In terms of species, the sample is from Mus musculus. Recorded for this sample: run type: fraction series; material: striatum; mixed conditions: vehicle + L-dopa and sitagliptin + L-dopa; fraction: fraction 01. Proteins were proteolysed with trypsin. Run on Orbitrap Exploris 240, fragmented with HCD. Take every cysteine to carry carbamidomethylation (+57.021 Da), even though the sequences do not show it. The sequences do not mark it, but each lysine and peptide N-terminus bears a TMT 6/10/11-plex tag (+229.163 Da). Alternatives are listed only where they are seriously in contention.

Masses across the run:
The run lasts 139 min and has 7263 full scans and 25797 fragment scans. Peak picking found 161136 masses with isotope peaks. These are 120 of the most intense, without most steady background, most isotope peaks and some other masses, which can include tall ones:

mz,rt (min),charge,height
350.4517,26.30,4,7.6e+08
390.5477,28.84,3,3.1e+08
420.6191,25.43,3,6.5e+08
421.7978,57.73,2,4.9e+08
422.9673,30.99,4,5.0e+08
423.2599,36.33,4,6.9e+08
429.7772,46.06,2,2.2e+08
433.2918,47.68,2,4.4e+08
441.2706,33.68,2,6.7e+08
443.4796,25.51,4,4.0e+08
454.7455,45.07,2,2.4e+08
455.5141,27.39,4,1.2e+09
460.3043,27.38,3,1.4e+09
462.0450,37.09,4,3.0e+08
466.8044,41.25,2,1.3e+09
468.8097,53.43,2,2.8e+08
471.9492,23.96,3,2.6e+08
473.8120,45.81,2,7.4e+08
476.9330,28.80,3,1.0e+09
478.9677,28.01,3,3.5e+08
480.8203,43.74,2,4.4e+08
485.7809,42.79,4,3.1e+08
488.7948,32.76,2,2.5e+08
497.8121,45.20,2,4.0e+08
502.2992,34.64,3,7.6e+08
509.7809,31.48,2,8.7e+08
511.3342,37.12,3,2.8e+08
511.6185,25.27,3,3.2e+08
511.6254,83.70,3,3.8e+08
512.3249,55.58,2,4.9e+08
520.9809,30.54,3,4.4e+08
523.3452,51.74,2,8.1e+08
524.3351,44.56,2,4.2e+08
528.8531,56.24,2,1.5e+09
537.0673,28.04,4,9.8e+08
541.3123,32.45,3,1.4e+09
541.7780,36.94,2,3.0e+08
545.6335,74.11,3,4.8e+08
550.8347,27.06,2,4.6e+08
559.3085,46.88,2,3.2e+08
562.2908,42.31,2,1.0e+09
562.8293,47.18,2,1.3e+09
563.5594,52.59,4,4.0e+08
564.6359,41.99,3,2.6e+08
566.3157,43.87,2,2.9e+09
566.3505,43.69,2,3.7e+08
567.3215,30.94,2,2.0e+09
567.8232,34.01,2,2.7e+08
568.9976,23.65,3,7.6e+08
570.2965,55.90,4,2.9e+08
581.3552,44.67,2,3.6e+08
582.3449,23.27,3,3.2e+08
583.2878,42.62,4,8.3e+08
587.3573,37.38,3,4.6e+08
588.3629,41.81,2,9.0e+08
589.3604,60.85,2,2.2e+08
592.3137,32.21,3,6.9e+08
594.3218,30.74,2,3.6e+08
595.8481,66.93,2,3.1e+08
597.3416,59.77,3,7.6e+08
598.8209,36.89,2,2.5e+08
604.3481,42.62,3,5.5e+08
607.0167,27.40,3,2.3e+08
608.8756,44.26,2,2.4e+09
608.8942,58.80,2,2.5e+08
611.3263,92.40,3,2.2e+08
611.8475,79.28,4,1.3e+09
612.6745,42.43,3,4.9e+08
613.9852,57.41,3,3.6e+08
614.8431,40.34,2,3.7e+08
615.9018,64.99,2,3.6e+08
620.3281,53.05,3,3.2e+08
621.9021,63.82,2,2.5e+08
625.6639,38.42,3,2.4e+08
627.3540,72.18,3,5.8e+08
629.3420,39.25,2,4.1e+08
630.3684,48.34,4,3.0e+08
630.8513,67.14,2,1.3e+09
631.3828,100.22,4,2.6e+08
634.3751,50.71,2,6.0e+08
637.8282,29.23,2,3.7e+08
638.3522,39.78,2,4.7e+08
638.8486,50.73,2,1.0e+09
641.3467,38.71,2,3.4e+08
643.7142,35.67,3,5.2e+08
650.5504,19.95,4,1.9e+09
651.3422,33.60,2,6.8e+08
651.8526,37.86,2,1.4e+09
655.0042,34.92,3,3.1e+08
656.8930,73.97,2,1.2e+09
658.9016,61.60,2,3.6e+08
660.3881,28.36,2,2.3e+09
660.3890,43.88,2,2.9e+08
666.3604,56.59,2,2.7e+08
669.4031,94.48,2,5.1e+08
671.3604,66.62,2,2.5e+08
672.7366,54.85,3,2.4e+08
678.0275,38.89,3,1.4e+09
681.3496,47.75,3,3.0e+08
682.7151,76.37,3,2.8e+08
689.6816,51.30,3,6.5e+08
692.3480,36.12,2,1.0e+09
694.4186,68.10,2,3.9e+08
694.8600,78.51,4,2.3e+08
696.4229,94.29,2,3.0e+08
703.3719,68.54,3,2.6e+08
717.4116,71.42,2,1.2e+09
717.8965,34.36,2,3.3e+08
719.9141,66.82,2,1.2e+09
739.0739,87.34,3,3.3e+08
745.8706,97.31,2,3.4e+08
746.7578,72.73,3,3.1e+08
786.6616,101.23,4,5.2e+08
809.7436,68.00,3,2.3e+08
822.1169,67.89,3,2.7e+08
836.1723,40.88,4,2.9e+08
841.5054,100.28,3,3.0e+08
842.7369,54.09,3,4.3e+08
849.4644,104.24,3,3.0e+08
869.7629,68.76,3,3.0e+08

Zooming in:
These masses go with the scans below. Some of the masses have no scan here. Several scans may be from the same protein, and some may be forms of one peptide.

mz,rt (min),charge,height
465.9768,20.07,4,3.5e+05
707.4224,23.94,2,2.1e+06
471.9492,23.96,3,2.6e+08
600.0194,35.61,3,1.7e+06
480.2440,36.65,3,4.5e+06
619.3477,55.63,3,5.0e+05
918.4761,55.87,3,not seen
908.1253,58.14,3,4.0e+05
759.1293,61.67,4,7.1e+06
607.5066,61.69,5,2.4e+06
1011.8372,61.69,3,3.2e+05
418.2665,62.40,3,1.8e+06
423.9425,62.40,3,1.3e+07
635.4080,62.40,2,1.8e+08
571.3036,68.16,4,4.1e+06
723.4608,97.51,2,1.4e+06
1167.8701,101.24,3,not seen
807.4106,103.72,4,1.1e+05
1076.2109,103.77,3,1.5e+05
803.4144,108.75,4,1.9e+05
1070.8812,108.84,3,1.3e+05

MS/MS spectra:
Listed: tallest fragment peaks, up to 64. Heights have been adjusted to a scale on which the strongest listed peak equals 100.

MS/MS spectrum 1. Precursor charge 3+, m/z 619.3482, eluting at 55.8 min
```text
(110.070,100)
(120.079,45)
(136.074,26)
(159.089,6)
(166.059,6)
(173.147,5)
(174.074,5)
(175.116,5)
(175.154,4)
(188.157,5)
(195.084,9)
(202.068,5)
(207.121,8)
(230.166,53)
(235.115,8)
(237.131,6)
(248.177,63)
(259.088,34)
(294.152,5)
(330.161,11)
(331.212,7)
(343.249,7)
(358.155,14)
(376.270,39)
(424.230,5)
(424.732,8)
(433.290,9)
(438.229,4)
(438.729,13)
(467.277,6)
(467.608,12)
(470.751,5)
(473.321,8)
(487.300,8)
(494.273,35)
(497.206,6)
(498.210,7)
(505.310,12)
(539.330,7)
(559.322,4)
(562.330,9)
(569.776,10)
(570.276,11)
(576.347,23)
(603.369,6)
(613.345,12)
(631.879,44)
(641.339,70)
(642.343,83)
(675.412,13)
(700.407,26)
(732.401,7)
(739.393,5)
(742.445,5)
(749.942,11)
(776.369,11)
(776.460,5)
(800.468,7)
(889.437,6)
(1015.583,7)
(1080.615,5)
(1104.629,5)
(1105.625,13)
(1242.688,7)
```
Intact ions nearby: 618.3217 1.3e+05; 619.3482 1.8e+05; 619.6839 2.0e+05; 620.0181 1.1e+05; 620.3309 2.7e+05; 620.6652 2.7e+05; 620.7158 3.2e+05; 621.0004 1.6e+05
Fragment ions: none made
Peptide call: no confident match

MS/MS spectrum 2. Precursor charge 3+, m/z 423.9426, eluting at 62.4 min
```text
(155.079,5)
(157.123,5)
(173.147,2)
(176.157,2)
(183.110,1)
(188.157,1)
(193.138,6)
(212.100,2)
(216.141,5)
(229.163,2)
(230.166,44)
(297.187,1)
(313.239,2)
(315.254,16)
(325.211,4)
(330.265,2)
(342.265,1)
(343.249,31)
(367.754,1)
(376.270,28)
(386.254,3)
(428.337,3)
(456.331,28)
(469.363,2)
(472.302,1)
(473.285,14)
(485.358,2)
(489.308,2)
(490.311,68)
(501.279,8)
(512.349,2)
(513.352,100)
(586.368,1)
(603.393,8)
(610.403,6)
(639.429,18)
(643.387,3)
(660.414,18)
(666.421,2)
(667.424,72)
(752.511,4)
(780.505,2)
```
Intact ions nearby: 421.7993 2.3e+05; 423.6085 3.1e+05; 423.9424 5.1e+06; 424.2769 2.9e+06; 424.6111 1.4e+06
Fragment ions:
y1 +K 376.270
y2 +N 490.311
y3 +L 603.393
y4 +G 660.414
b1 +I 343.249
b2 +L 456.331
b3 +G 513.352
b4 +P 610.403
b5 +G 667.424
b6 +L 780.505
y2-H2O 472.302
y2-NH3 473.285
y3-NH3 586.368
y4-NH3 643.387
a1 315.254
a2 428.337
a3 485.358
a5 639.429
a6 752.511
GP internal 155.079
GPG internal 212.100
tag ion 230.166
Peptide call: ILGPGLNK
ID confidence: high, 99%
Protein: Large ribosomal subunit protein uL1 (Rpl10a, P53026)

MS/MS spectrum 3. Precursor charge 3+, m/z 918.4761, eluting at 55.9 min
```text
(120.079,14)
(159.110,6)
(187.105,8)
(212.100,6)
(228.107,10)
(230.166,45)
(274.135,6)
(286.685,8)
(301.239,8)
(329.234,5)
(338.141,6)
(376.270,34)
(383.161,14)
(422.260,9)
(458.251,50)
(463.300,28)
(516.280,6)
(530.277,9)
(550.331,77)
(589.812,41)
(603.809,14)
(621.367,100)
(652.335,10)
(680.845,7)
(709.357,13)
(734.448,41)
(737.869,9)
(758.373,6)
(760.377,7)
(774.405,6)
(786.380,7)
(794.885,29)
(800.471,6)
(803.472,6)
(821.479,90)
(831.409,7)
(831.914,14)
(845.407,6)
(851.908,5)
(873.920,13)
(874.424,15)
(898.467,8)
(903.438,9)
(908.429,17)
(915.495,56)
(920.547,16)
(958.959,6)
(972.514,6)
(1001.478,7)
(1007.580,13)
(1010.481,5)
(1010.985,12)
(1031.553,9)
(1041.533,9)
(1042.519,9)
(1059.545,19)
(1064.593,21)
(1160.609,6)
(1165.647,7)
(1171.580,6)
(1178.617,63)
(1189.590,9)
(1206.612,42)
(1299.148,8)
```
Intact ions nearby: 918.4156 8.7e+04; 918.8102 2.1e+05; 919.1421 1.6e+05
Fragment ions:
y1 +K 376.270
y2 +S 463.300
y3 +S 550.331
y4 +A 621.367
y5 +L 734.448
y6 +S 821.479
y7 +V 920.547
y8 +S 1007.580
y9 +G 1064.593
y10 +T 1165.647
y15++ 774.405
b1 +V 329.234
b3++ +SR 286.685
b5 +VE 800.471
b6 +D 915.495
b6++ 458.251
b7 +G 972.514
b8 +S 1059.545
b8++ 530.277
b9 +F 1206.612
b9++ 603.809
b10++ +P 652.335
b11++ +G 680.845
b12++ +G 709.357
b13++ +G 737.869
b14++ +N 794.885
b15++ +T 845.407
b16++ +G 873.920
b19++ +SVS 1010.481
y6-H2O 803.472
b6-NH3 898.467
b8-H2O 1041.533
b8-NH3 1042.519
b14-NH3++ 786.380
b17-H2O++ 908.429
b19-H2O++ 1001.478
a1 301.239
a8 1031.553
a9 1178.617
SV-CO internal 159.110
SV internal 187.105
PGG internal 212.100
SVS internal 274.135
PGGGN internal 383.161
imm. F 120.079
tag ion 230.166
b16++ M+1 874.424
b19++ M+1 1010.985
Peptide call: VSRVEDGSFPGGGNTGSVSLASSK
ID confidence: high, 99%
Protein: Protein enabled homolog (Enah, Q03173)

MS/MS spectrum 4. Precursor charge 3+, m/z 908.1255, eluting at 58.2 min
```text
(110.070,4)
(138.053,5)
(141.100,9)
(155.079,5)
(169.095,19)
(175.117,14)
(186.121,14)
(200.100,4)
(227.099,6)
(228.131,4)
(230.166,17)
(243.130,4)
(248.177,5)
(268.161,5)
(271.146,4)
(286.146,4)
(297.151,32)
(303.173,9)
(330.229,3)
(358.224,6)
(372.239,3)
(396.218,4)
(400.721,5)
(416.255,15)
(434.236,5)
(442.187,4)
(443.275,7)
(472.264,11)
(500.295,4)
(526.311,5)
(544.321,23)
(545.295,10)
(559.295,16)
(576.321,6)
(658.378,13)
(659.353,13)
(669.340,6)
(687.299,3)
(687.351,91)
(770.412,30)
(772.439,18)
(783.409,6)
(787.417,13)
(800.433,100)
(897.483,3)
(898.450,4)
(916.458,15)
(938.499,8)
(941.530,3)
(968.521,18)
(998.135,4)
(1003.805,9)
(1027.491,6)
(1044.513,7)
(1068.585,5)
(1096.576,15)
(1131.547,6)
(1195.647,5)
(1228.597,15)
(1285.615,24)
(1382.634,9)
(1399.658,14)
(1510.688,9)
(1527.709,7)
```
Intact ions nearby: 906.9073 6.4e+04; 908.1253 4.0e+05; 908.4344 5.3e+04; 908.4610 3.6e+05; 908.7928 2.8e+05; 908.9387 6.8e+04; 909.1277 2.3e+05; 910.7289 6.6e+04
Fragment ions:
y1 +R 175.117
y2 +Q 303.173
y3 +I 416.255
y4 +E 545.295
y5 +L 658.378
y6 +E 787.417
y7 +E 916.458
y8 +Q 1044.513
y9 +S 1131.547
y10 +P 1228.597
y11 +G 1285.615
y12 +N 1399.658
y13 +Q 1527.709
b1 +Q 358.224
b2 +N 472.264
b3 +S 559.295
b4 +Q 687.351
b5 +L 800.433
b6 +P 897.483
b7 +A 968.521
b8 +Q 1096.576
b9 +V 1195.647
y2-NH3 286.146
y7-H2O 898.450
y8-NH3 1027.491
y12-NH3 1382.634
y13-NH3 1510.688
b4-H2O 669.340
b5-NH3 783.409
a1 330.229
a4 659.353
a5 772.439
a8 1068.585
PA-CO internal 141.100
GP internal 155.079
PA internal 169.095
AQ internal 200.100
QV internal 228.131
EL internal 243.130
PAQ internal 297.151
PAQV internal 396.218
PSQE internal 442.187
tag ion 230.166
Peptide call: QNSQLPAQVQNGPSQEELEIQR
ID confidence: high, 99%
Protein: Protein enabled homolog (Enah, Q03173)

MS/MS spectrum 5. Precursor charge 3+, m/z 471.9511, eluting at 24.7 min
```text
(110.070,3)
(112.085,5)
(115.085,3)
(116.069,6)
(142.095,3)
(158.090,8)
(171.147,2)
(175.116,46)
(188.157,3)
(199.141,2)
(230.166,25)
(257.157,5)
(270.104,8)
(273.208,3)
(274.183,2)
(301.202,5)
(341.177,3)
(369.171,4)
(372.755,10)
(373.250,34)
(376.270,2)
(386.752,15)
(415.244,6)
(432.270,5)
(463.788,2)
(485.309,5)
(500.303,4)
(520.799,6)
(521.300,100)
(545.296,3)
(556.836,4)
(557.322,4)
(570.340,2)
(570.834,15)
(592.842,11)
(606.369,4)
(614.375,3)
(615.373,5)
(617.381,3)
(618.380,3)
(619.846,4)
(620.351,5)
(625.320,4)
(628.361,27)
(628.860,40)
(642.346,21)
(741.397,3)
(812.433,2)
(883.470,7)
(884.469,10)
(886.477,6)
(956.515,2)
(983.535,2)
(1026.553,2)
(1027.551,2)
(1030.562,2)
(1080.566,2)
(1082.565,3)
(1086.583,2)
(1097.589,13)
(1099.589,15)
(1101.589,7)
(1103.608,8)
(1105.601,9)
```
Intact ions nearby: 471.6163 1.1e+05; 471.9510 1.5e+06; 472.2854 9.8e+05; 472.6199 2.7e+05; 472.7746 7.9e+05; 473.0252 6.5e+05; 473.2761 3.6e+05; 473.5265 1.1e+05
Fragment ions:
y1 +R 175.116
y2 +V 274.183
y3 +V 373.250
y5 +GD 545.296
y6 +P 642.346
y7++ +K 500.303
y8++ +N 557.322
b1 +A 301.202
b2 +N 415.244
b3++ +K 386.752
b5++ +PG 463.788
b6++ +D 521.300
b7++ +V 570.834
y1-NH3 158.090
y2-NH3 257.157
y6-NH3 625.320
a1 273.208
VV-CO internal 171.147
VV internal 199.141
PGD internal 270.104
PGDV internal 369.171
imm. R-NH3 112.085
tag ion 230.166
Peptide call: ANKPGDVVR
ID confidence: high, 99%
Protein: Cytosol aminopeptidase (Lap3, Q9CPY7)

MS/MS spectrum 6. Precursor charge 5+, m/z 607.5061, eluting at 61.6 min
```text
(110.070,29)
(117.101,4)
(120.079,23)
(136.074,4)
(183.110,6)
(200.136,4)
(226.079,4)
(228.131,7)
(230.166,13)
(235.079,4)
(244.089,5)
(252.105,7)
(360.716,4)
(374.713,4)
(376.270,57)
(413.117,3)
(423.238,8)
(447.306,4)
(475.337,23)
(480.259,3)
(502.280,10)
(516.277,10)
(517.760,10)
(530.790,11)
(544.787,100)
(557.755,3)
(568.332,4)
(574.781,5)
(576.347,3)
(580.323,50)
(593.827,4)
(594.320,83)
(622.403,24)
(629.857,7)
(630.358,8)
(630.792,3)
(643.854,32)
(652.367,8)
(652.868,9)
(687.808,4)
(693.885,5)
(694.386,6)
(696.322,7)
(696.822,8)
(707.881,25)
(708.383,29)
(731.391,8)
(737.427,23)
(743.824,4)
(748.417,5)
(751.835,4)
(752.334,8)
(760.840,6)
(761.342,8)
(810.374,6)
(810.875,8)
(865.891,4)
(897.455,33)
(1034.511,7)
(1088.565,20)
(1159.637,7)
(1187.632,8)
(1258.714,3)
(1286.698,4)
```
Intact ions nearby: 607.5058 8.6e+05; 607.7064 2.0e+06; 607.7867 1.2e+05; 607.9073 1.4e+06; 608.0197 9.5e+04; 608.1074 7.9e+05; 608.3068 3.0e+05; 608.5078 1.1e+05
Fragment ions:
y1 +K 376.270
y2 +V 475.337
y3 +F 622.403
y4 +D 737.427
y5 +C 897.455
y6 +H 1034.511
y6++ 517.760
y7++ +N 574.781
y9++ +NE 696.322
y10++ +E 760.840
y11++ +V 810.374
b4 748.417
b4++ 374.713
b5++ +P 423.238
b6++ +W 516.277
b7 +G 1088.565
b7++ 544.787
b8 +V 1187.632
b8++ 594.320
b9 +V 1286.698
b9++ 643.854
b10++ +Q 707.881
y8-NH3++ 630.792
y9-NH3++ 687.808
y10-H2O++ 751.835
y10-NH3++ 752.334
y12-NH3++ 865.891
b3-NH3 568.332
b4-NH3 731.391
a8 1159.637
VQ-CO internal 200.136
EN-H2O internal 226.079
VQ internal 228.131
EN internal 244.089
NH internal 252.105
HCD internal 413.117
imm. H 110.070
imm. F 120.079
imm. Y 136.074
tag ion 230.166
y9++ M+1 696.822
b10++ M+1 708.383
y10++ M+1 761.342
y11++ M+1 810.875
Peptide call: ARQYPWGVVQVENENHCDFVK
ID confidence: high, 99%
Protein: Septin-8 (Septin8, Q8CHH9) (or a close relative)

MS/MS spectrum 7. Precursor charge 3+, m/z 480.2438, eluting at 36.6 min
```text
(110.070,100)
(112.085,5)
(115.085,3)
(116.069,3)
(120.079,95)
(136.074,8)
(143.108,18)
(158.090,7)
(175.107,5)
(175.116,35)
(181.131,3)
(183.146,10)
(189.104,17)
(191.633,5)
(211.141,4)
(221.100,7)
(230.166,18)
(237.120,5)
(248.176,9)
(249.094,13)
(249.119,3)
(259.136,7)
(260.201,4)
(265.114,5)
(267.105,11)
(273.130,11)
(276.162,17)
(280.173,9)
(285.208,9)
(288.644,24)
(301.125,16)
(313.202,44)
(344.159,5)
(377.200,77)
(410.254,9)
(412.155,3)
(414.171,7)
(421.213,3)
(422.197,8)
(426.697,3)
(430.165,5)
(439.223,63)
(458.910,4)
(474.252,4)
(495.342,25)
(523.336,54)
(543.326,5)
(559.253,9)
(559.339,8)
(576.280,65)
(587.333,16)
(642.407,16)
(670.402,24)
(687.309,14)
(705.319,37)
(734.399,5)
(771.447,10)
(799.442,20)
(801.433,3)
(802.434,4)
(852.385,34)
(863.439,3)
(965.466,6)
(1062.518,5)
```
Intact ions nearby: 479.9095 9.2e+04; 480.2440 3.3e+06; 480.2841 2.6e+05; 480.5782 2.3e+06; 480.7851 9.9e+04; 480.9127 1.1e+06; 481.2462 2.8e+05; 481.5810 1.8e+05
Fragment ions:
y1 +R 175.116
y2 +T 276.162
y3 +Y 439.223
y4 +H 576.280
y4++ 288.644
y5 +E 705.319
y6 +F 852.385
y6++ 426.697
y7 +L 965.466
y8 +P 1062.518
b1 +M[+15.9949] 377.200
b2 +P 474.252
b3 +L 587.333
b4 +F 734.399
b5 +E 863.439
y1-NH3 158.090
y2-NH3 259.136
y3-H2O 421.213
y3-NH3 422.197
y4-NH3 559.253
y5-H2O 687.309
y5-H2O++ 344.159
b2-CH4SO 410.254
b3-CH4SO 523.336
b4-CH4SO 670.402
b5-CH4SO 799.442
a3 559.339
prec-CH4SO+++ 458.910
PL-CO internal 183.146
PL internal 211.141
YT-CO internal 237.120
EH-H2O internal 249.094
YT internal 265.114
EH internal 267.105
HY-CO internal 273.130
HY internal 301.125
EHY-H2O internal 412.155
FEH internal 414.171
EHY internal 430.165
imm. H 110.070
imm. R-NH3 112.085
imm. F 120.079
imm. Y 136.074
tag ion 230.166
Peptide call: M[+15.9949]PLFEHYTR
ID confidence: high, 99%
Protein: Cytosol aminopeptidase (Lap3, Q9CPY7)

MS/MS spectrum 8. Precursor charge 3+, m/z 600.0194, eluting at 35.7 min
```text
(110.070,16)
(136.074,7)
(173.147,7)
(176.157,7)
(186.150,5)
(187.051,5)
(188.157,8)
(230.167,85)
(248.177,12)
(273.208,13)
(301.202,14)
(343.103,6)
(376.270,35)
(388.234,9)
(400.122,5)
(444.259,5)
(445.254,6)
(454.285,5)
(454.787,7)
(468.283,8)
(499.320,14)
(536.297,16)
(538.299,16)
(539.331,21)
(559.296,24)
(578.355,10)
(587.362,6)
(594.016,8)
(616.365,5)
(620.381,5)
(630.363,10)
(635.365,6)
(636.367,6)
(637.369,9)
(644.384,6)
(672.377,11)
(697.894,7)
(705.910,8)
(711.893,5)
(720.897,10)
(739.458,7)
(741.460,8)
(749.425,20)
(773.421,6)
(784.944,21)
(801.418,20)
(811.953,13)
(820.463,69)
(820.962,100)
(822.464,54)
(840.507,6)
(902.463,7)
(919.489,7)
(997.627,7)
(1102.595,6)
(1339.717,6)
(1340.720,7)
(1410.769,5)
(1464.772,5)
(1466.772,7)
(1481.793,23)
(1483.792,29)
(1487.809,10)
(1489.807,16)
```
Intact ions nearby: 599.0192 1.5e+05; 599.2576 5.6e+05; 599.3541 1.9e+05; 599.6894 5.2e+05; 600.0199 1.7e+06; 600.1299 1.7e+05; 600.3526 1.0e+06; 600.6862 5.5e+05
Fragment ions:
y1 +K 376.270
y2 +Y 539.331
y4 +TK 997.627
y4++ 499.320
y6++ +LE 620.381
y8++ +GN 705.910
y9++ +S 749.425
b1 +A 301.202
b2 +S 388.234
b3 +G 445.254
b4 +N 559.296
b5 +L 672.377
b6 +E 801.418
b7 +T 902.463
b8++ +K 630.363
b9++ +Y 711.893
a1 273.208
a5 644.384
a6 773.421
prec-H2O+++ 594.016
imm. Y 136.074
tag ion 230.167
Peptide call: ASGNLETKYK
ID confidence: high, 99%
Protein: Non-selective voltage-gated ion channel VDAC3 (Vdac3, Q60931)

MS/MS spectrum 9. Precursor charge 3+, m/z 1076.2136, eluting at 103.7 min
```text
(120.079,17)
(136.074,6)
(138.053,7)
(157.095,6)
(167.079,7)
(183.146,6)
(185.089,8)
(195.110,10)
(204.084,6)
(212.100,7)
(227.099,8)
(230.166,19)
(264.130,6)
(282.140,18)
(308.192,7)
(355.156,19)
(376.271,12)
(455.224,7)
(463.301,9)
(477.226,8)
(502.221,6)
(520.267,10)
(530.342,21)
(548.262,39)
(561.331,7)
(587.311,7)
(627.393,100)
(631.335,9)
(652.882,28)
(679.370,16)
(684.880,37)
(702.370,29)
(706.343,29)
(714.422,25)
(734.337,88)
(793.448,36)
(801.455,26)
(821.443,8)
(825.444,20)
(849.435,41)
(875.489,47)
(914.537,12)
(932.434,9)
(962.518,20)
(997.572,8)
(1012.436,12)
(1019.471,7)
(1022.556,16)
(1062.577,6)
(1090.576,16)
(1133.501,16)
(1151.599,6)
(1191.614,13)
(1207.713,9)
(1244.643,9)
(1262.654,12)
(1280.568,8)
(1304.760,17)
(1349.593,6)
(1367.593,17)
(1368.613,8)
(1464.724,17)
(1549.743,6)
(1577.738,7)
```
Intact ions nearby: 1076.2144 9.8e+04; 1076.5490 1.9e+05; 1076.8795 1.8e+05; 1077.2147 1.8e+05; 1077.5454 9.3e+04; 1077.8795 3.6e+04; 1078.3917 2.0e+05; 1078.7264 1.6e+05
Fragment ions:
y1 +K 376.271
y3 +PG 530.342
y4 +P 627.393
y5 +S 714.422
y6 +S 801.455
y7 +I 914.537
y11++ 684.880
y14++ +PPS 825.444
b2 +SC 477.226
b3 +A 548.262
b4 +W 734.337
b6 +PT 932.434
b7 +S 1019.471
b8 +N 1133.501
b9 +F 1280.568
b10 +S 1367.593
b12 +PL 1577.738
y8-CH4SO 997.572
y10-CH4SO 1207.713
y11-CH4SO 1304.760
y11-CH4SO++ 652.882
y14-CH4SO++ 793.448
b10-H2O 1349.593
a3 520.267
a4 706.343
a12 1549.743
SP-CO internal 157.095
SP-H2O internal 167.079
SP internal 185.089
PP internal 195.110
PPS-H2O internal 264.130
PPS internal 282.140
PLP internal 308.192
PPIM[+15.9949] internal 455.224
imm. F 120.079
tag ion 230.166
Peptide call: SCAWPTSNFSPLPPSPPIM[+15.9949]ISSPPGK
ID confidence: high, 99%
Protein: Protein enabled homolog (Enah, Q03173)

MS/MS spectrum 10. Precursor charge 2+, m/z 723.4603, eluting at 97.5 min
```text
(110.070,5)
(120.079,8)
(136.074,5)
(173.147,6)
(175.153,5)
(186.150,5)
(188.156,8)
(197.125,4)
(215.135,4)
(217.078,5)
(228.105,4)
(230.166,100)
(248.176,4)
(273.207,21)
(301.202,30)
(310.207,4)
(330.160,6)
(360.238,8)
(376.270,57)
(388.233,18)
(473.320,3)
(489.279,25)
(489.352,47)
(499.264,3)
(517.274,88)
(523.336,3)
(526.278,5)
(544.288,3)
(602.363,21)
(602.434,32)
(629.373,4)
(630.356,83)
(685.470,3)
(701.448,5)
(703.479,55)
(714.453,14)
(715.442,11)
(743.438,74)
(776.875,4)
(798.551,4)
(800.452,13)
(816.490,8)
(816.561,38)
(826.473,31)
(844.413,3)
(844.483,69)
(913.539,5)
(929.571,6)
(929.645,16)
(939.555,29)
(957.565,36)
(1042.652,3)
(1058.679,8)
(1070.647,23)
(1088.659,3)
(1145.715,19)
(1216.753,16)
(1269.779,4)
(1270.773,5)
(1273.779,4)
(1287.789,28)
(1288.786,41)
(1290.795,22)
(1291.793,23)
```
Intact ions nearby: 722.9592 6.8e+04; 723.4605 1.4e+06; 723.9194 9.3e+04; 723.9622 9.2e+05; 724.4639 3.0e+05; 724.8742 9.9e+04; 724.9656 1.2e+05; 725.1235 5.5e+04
Fragment ions:
y1 +K 376.270
y2 +L 489.352
y3 +L 602.434
y4 +T 703.479
y5 +L 816.561
y6 +L 929.645
y7 +E 1058.679
y8 +S 1145.715
b1 +A 301.202
b2 +S 388.233
b3 +E 517.274
b4 +L 630.356
b5 +L 743.438
b6 +T 844.483
b7 +L 957.565
b8 +L 1070.647
y4-H2O 685.470
y5-H2O 798.551
b3-H2O 499.264
b6-H2O 826.473
b7-H2O 939.555
a1 273.207
a2 360.238
a3 489.279
a4 602.363
a5 715.442
a6 816.490
a7 929.571
a8 1042.652
prec-H2O++ 714.453
LT-H2O internal 197.125
LT internal 215.135
SE internal 217.078
SEL internal 330.160
tag ion 230.166
Peptide call: ASELLTLLK
ID confidence: high, 99%
Protein: AP-5 complex subunit zeta-1 (Ap5z1, Q3U829)

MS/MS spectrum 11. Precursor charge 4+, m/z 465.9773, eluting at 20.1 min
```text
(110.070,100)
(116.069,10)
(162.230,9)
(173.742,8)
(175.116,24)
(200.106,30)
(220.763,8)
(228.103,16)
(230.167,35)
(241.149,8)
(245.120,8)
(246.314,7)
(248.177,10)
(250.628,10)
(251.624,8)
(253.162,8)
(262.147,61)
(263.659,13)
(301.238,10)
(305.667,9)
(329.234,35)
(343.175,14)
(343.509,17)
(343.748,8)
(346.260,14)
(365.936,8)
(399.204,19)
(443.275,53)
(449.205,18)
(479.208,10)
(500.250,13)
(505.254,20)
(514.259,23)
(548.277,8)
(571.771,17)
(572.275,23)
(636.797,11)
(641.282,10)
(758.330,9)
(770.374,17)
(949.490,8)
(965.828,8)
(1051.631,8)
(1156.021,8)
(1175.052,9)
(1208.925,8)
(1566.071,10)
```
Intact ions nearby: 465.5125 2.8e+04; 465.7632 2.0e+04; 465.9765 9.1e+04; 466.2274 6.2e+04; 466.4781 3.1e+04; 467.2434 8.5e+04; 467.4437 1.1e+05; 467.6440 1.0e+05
Fragment ions:
y1 +R 175.116
y2 +S 262.147
y3 +H 399.204
y3++ 200.106
y4 +T 500.250
y4++ 250.628
y6 +EQ[+0.9840] 758.330
y8++ +LR 514.259
y8+++ 343.175
y9++ +D 571.771
b1 +V 329.234
b2 +N 443.275
y2-NH3 245.120
y7-NH3++ 449.205
y8-H2O++ 505.254
b5-CH4SO 770.374
a1 301.238
imm. H 110.070
tag ion 230.167
y8+++ M+1 343.509
y9++ M+1 572.275
Peptide call: VNM[+15.9949]EDLREQ[+0.9840]THSR
ID confidence: high, 98%
Protein: Septin-8 (Septin8, Q8CHH9)

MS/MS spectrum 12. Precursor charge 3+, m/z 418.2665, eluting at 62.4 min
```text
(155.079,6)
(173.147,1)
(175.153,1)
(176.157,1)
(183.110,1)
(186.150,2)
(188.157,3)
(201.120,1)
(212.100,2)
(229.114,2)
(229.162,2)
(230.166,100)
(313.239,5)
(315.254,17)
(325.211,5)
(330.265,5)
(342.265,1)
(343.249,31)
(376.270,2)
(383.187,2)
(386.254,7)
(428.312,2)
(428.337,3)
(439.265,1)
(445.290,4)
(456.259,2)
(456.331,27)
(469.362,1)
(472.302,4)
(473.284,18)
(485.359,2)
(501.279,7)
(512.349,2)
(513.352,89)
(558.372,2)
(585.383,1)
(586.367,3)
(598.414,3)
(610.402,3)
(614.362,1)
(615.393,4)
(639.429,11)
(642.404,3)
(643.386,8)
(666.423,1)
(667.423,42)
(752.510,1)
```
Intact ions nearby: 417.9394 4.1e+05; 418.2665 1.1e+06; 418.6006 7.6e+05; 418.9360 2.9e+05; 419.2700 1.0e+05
Against scan 2, the neutral mass is about 17.03 Da lighter. Recurring here: that scan's b1, b2, b3, b4, b5 and y1. Moved by the same mass: that scan's y2 to 473.284, y3 to 586.367, y4 to 643.386.
Fragment ions:
y1 +K 376.270
y2 +N[-17.0265] 473.284
y3 +L 586.367
y4 +G 643.386
b1 +I 343.249
b2 +L 456.331
b3 +G 513.352
b4 +P 610.402
b5 +G 667.423
y2-NH3 456.259
a1 315.254
a2 428.337
a3 485.359
a5 639.429
GP internal 155.079
GPG internal 212.100
tag ion 230.166
Peptide call: ILGPGLN[-17.0265]K
ID confidence: medium, 75%
Protein: Large ribosomal subunit protein uL1 (Rpl10a, P53026), if the peptide is right

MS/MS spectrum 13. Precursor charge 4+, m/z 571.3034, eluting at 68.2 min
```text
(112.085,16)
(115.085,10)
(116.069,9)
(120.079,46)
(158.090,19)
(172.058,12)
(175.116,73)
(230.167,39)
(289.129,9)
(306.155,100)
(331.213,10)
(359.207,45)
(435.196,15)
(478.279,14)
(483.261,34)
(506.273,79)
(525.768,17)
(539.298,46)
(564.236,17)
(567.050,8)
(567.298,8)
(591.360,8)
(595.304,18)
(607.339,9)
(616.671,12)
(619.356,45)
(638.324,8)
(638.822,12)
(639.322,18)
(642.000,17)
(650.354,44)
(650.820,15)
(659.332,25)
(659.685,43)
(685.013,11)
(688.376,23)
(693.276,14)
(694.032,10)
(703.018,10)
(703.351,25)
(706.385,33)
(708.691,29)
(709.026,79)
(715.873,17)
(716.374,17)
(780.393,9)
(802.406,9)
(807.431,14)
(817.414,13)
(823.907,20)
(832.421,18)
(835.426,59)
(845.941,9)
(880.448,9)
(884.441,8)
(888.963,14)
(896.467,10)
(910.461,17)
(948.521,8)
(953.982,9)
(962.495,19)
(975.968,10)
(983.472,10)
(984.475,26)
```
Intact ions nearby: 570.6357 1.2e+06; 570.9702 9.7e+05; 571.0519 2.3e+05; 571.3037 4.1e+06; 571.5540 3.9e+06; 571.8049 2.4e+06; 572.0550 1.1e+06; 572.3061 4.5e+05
Fragment ions:
y1 +R 175.116
y2 +M 306.155
y3 +E 435.196
y4 +E 564.236
y5 +E 693.276
y6++ +K 525.768
y9+++ +LQR 483.261
y11++ +SE 832.421
y12++ +L 888.963
y13++ +F 962.495
y13+++ 642.000
b1 +E 359.207
b2 +F 506.273
b3 +L 619.356
b4 +S 706.385
b5 +E 835.426
b11+++ 616.671
b12+++ +E 659.685
y1-NH3 158.090
y2-NH3 289.129
y7-NH3++ 595.304
y8-NH3++ 659.332
y9-NH3++ 715.873
y10-NH3++ 780.393
y11-NH3++ 823.907
y12-NH3++ 880.448
y13-NH3++ 953.982
b4-H2O 688.376
b5-H2O 817.414
a1 331.213
a2 478.279
a3 591.360
a5 807.431
prec-NH3++++ 567.050
imm. R-NH3 112.085
imm. F 120.079
tag ion 230.167
prec-NH3++++ M+1 567.298
y9-NH3++ M+1 716.374
Peptide call: EFLSELQRKEEEMR
ID confidence: high, 99%
Protein: Septin-8 (Septin8, Q8CHH9)

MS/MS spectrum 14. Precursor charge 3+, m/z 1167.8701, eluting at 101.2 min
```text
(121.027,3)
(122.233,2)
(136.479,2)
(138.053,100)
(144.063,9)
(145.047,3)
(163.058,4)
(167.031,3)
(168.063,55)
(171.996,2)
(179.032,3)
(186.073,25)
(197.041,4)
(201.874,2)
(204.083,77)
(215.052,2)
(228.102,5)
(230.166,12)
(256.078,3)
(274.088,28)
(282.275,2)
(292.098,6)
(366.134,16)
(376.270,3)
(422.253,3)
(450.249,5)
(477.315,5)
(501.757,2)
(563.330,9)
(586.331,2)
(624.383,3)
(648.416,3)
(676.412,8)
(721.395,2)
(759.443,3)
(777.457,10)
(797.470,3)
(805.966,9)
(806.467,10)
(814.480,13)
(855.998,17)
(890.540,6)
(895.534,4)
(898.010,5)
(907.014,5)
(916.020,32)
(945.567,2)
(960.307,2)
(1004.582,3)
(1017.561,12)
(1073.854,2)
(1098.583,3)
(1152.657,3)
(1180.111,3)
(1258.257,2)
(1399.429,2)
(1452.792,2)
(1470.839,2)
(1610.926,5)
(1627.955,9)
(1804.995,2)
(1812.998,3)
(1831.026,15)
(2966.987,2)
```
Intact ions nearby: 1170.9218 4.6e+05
Fragment ions:
y1 +K 376.270
y2 +T 477.315
y3 +F 624.383
b2 +GY 450.249
b3 +L 563.330
b4 +L 676.412
b5 +T 777.457
b6 +L 890.540
b7 +N 1004.582
y4-NH3 721.395
a2 422.253
a4 648.416
HexNAc fragment 138.053
HexNAc fragment 144.063
HexNAc-2H2O 168.063
HexNAc-H2O 186.073
HexNAc 204.083
HexHexNAc 366.134
Y0++ 814.480
Y1++ 916.020
Y2++ 1017.561
Y3++ 1098.583
Y0 1627.955
Y1 1831.026
tag ion 230.166
Peptide call: GYLLTLNFTK plus an N-glycan near 1874 Da; its composition is open
ID confidence: fairly high, 90%
Protein: Lysosome-associated membrane glycoprotein 1 (Lamp1, P11438)

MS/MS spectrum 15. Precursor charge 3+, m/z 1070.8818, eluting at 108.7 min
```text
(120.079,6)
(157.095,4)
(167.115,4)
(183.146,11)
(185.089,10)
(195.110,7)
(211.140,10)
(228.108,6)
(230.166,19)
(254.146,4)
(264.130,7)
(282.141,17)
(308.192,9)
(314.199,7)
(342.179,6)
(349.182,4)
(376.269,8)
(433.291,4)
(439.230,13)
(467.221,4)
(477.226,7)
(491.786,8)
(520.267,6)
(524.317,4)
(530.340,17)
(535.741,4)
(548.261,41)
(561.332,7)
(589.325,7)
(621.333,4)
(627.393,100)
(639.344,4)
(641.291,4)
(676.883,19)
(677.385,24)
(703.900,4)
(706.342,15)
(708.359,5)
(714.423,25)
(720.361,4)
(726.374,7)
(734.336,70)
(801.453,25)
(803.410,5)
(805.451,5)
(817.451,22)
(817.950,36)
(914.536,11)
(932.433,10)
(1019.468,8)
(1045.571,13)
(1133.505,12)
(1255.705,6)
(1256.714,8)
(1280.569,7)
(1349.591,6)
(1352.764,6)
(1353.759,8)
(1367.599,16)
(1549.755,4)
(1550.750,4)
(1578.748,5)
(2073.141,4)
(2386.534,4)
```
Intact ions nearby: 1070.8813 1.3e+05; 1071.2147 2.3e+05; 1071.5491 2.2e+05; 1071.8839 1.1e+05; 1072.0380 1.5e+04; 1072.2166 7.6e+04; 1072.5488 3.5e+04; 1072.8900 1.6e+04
Relative to scan 9, this peptide measures about 16.00 Da lighter. Shared peaks include that scan's b9, b10, y1, y3, y4, y5, y6 and y7. Moved by the same mass, divided by the ion's charge: scan 9's y11++ to 676.883, y14++ to 817.451.
Fragment ions:
y1 +K 376.269
y2 +G 433.291
y3 +P 530.340
y4 +P 627.393
y4++ 314.199
y5 +S 714.423
y6 +S 801.453
y7 +I 914.536
y8 +M 1045.571
y10 +PI 1255.705
y11 +P 1352.764
y11++ 676.883
y14++ +PPS 817.451
b2 +SC 477.226
b3 +A 548.261
b4 +W 734.336
b6 +PT 932.433
b7 +S 1019.468
b8 +N 1133.505
b9 +F 1280.569
b10 +S 1367.599
b10-H2O 1349.591
a3 520.267
a4 706.342
SP-CO internal 157.095
PP-CO internal 167.115
PL-CO internal 183.146
SP internal 185.089
PP internal 195.110
PL internal 211.140
PPS-H2O internal 264.130
PPS internal 282.141
PLP internal 308.192
PIM internal 342.179
PPIM internal 439.230
PLPPSP internal 589.325
PPIMIS internal 639.344
imm. F 120.079
tag ion 230.166
y11++ M+1 677.385
y14++ M+1 817.950
y10 M+1 1256.714
y11 M+1 1353.759
Peptide call: SCAWPTSNFSPLPPSPPIMISSPPGK
ID confidence: high, 99%
Protein: Protein enabled homolog (Enah, Q03173)

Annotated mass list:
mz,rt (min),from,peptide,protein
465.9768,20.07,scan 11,VNM[+15.9949]EDLREQ[+0.9840]THSR,Septin8
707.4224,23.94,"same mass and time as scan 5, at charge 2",ANKPGDVVR,Lap3
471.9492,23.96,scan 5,ANKPGDVVR,Lap3
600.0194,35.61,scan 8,ASGNLETKYK,Vdac3
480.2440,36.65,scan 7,M[+15.9949]PLFEHYTR,Lap3
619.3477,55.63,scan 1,not assigned,-
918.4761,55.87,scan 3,VSRVEDGSFPGGGNTGSVSLASSK,Enah
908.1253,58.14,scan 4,QNSQLPAQVQNGPSQEELEIQR,Enah
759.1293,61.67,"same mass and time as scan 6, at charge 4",ARQYPWGVVQVENENHCDFVK,Septin8 (or a close relative)
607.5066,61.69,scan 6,ARQYPWGVVQVENENHCDFVK,Septin8 (or a close relative)
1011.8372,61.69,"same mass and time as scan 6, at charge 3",ARQYPWGVVQVENENHCDFVK,Septin8 (or a close relative)
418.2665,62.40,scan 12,ILGPGLN[-17.0265]K (uncertain),"Rpl10a, if the peptide is right"
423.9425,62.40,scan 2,ILGPGLNK,Rpl10a
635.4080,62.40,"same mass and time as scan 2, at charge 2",ILGPGLNK,Rpl10a
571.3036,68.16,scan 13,EFLSELQRKEEEMR,Septin8
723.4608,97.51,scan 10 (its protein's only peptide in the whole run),ASELLTLLK,Ap5z1 (rests on one peptide)
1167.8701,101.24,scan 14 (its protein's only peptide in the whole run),"GYLLTLNFTK, glycosylated (about 1874 Da of glycan, composition uncertain)",Lamp1 (rests on one peptide)
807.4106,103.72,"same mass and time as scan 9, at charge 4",SCAWPTSNFSPLPPSPPIM[+15.9949]ISSPPGK,Enah
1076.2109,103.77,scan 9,SCAWPTSNFSPLPPSPPIM[+15.9949]ISSPPGK,Enah
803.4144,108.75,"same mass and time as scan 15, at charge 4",SCAWPTSNFSPLPPSPPIMISSPPGK,Enah
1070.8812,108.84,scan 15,SCAWPTSNFSPLPPSPPIMISSPPGK,Enah

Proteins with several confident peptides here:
- Scans 3, 4, 9 and 15: 3 peptides of Protein enabled homolog (Enah, Q03173). These scans cover residues 142-163, 369-394 and 636-659 of its 802 residues.
- Scans 5 and 7: 2 peptides of Cytosol aminopeptidase (Lap3, Q9CPY7). These scans cover residues 343-351 and 432-440 of its 519 residues.
- Scans 6, 11 and 13: 3 peptides of Septin-8 (Septin8, Q8CHH9). These scans cover residues 255-275, 283-295 and 332-345 of its 429 residues. 1 of the peptides could also come from a close relative.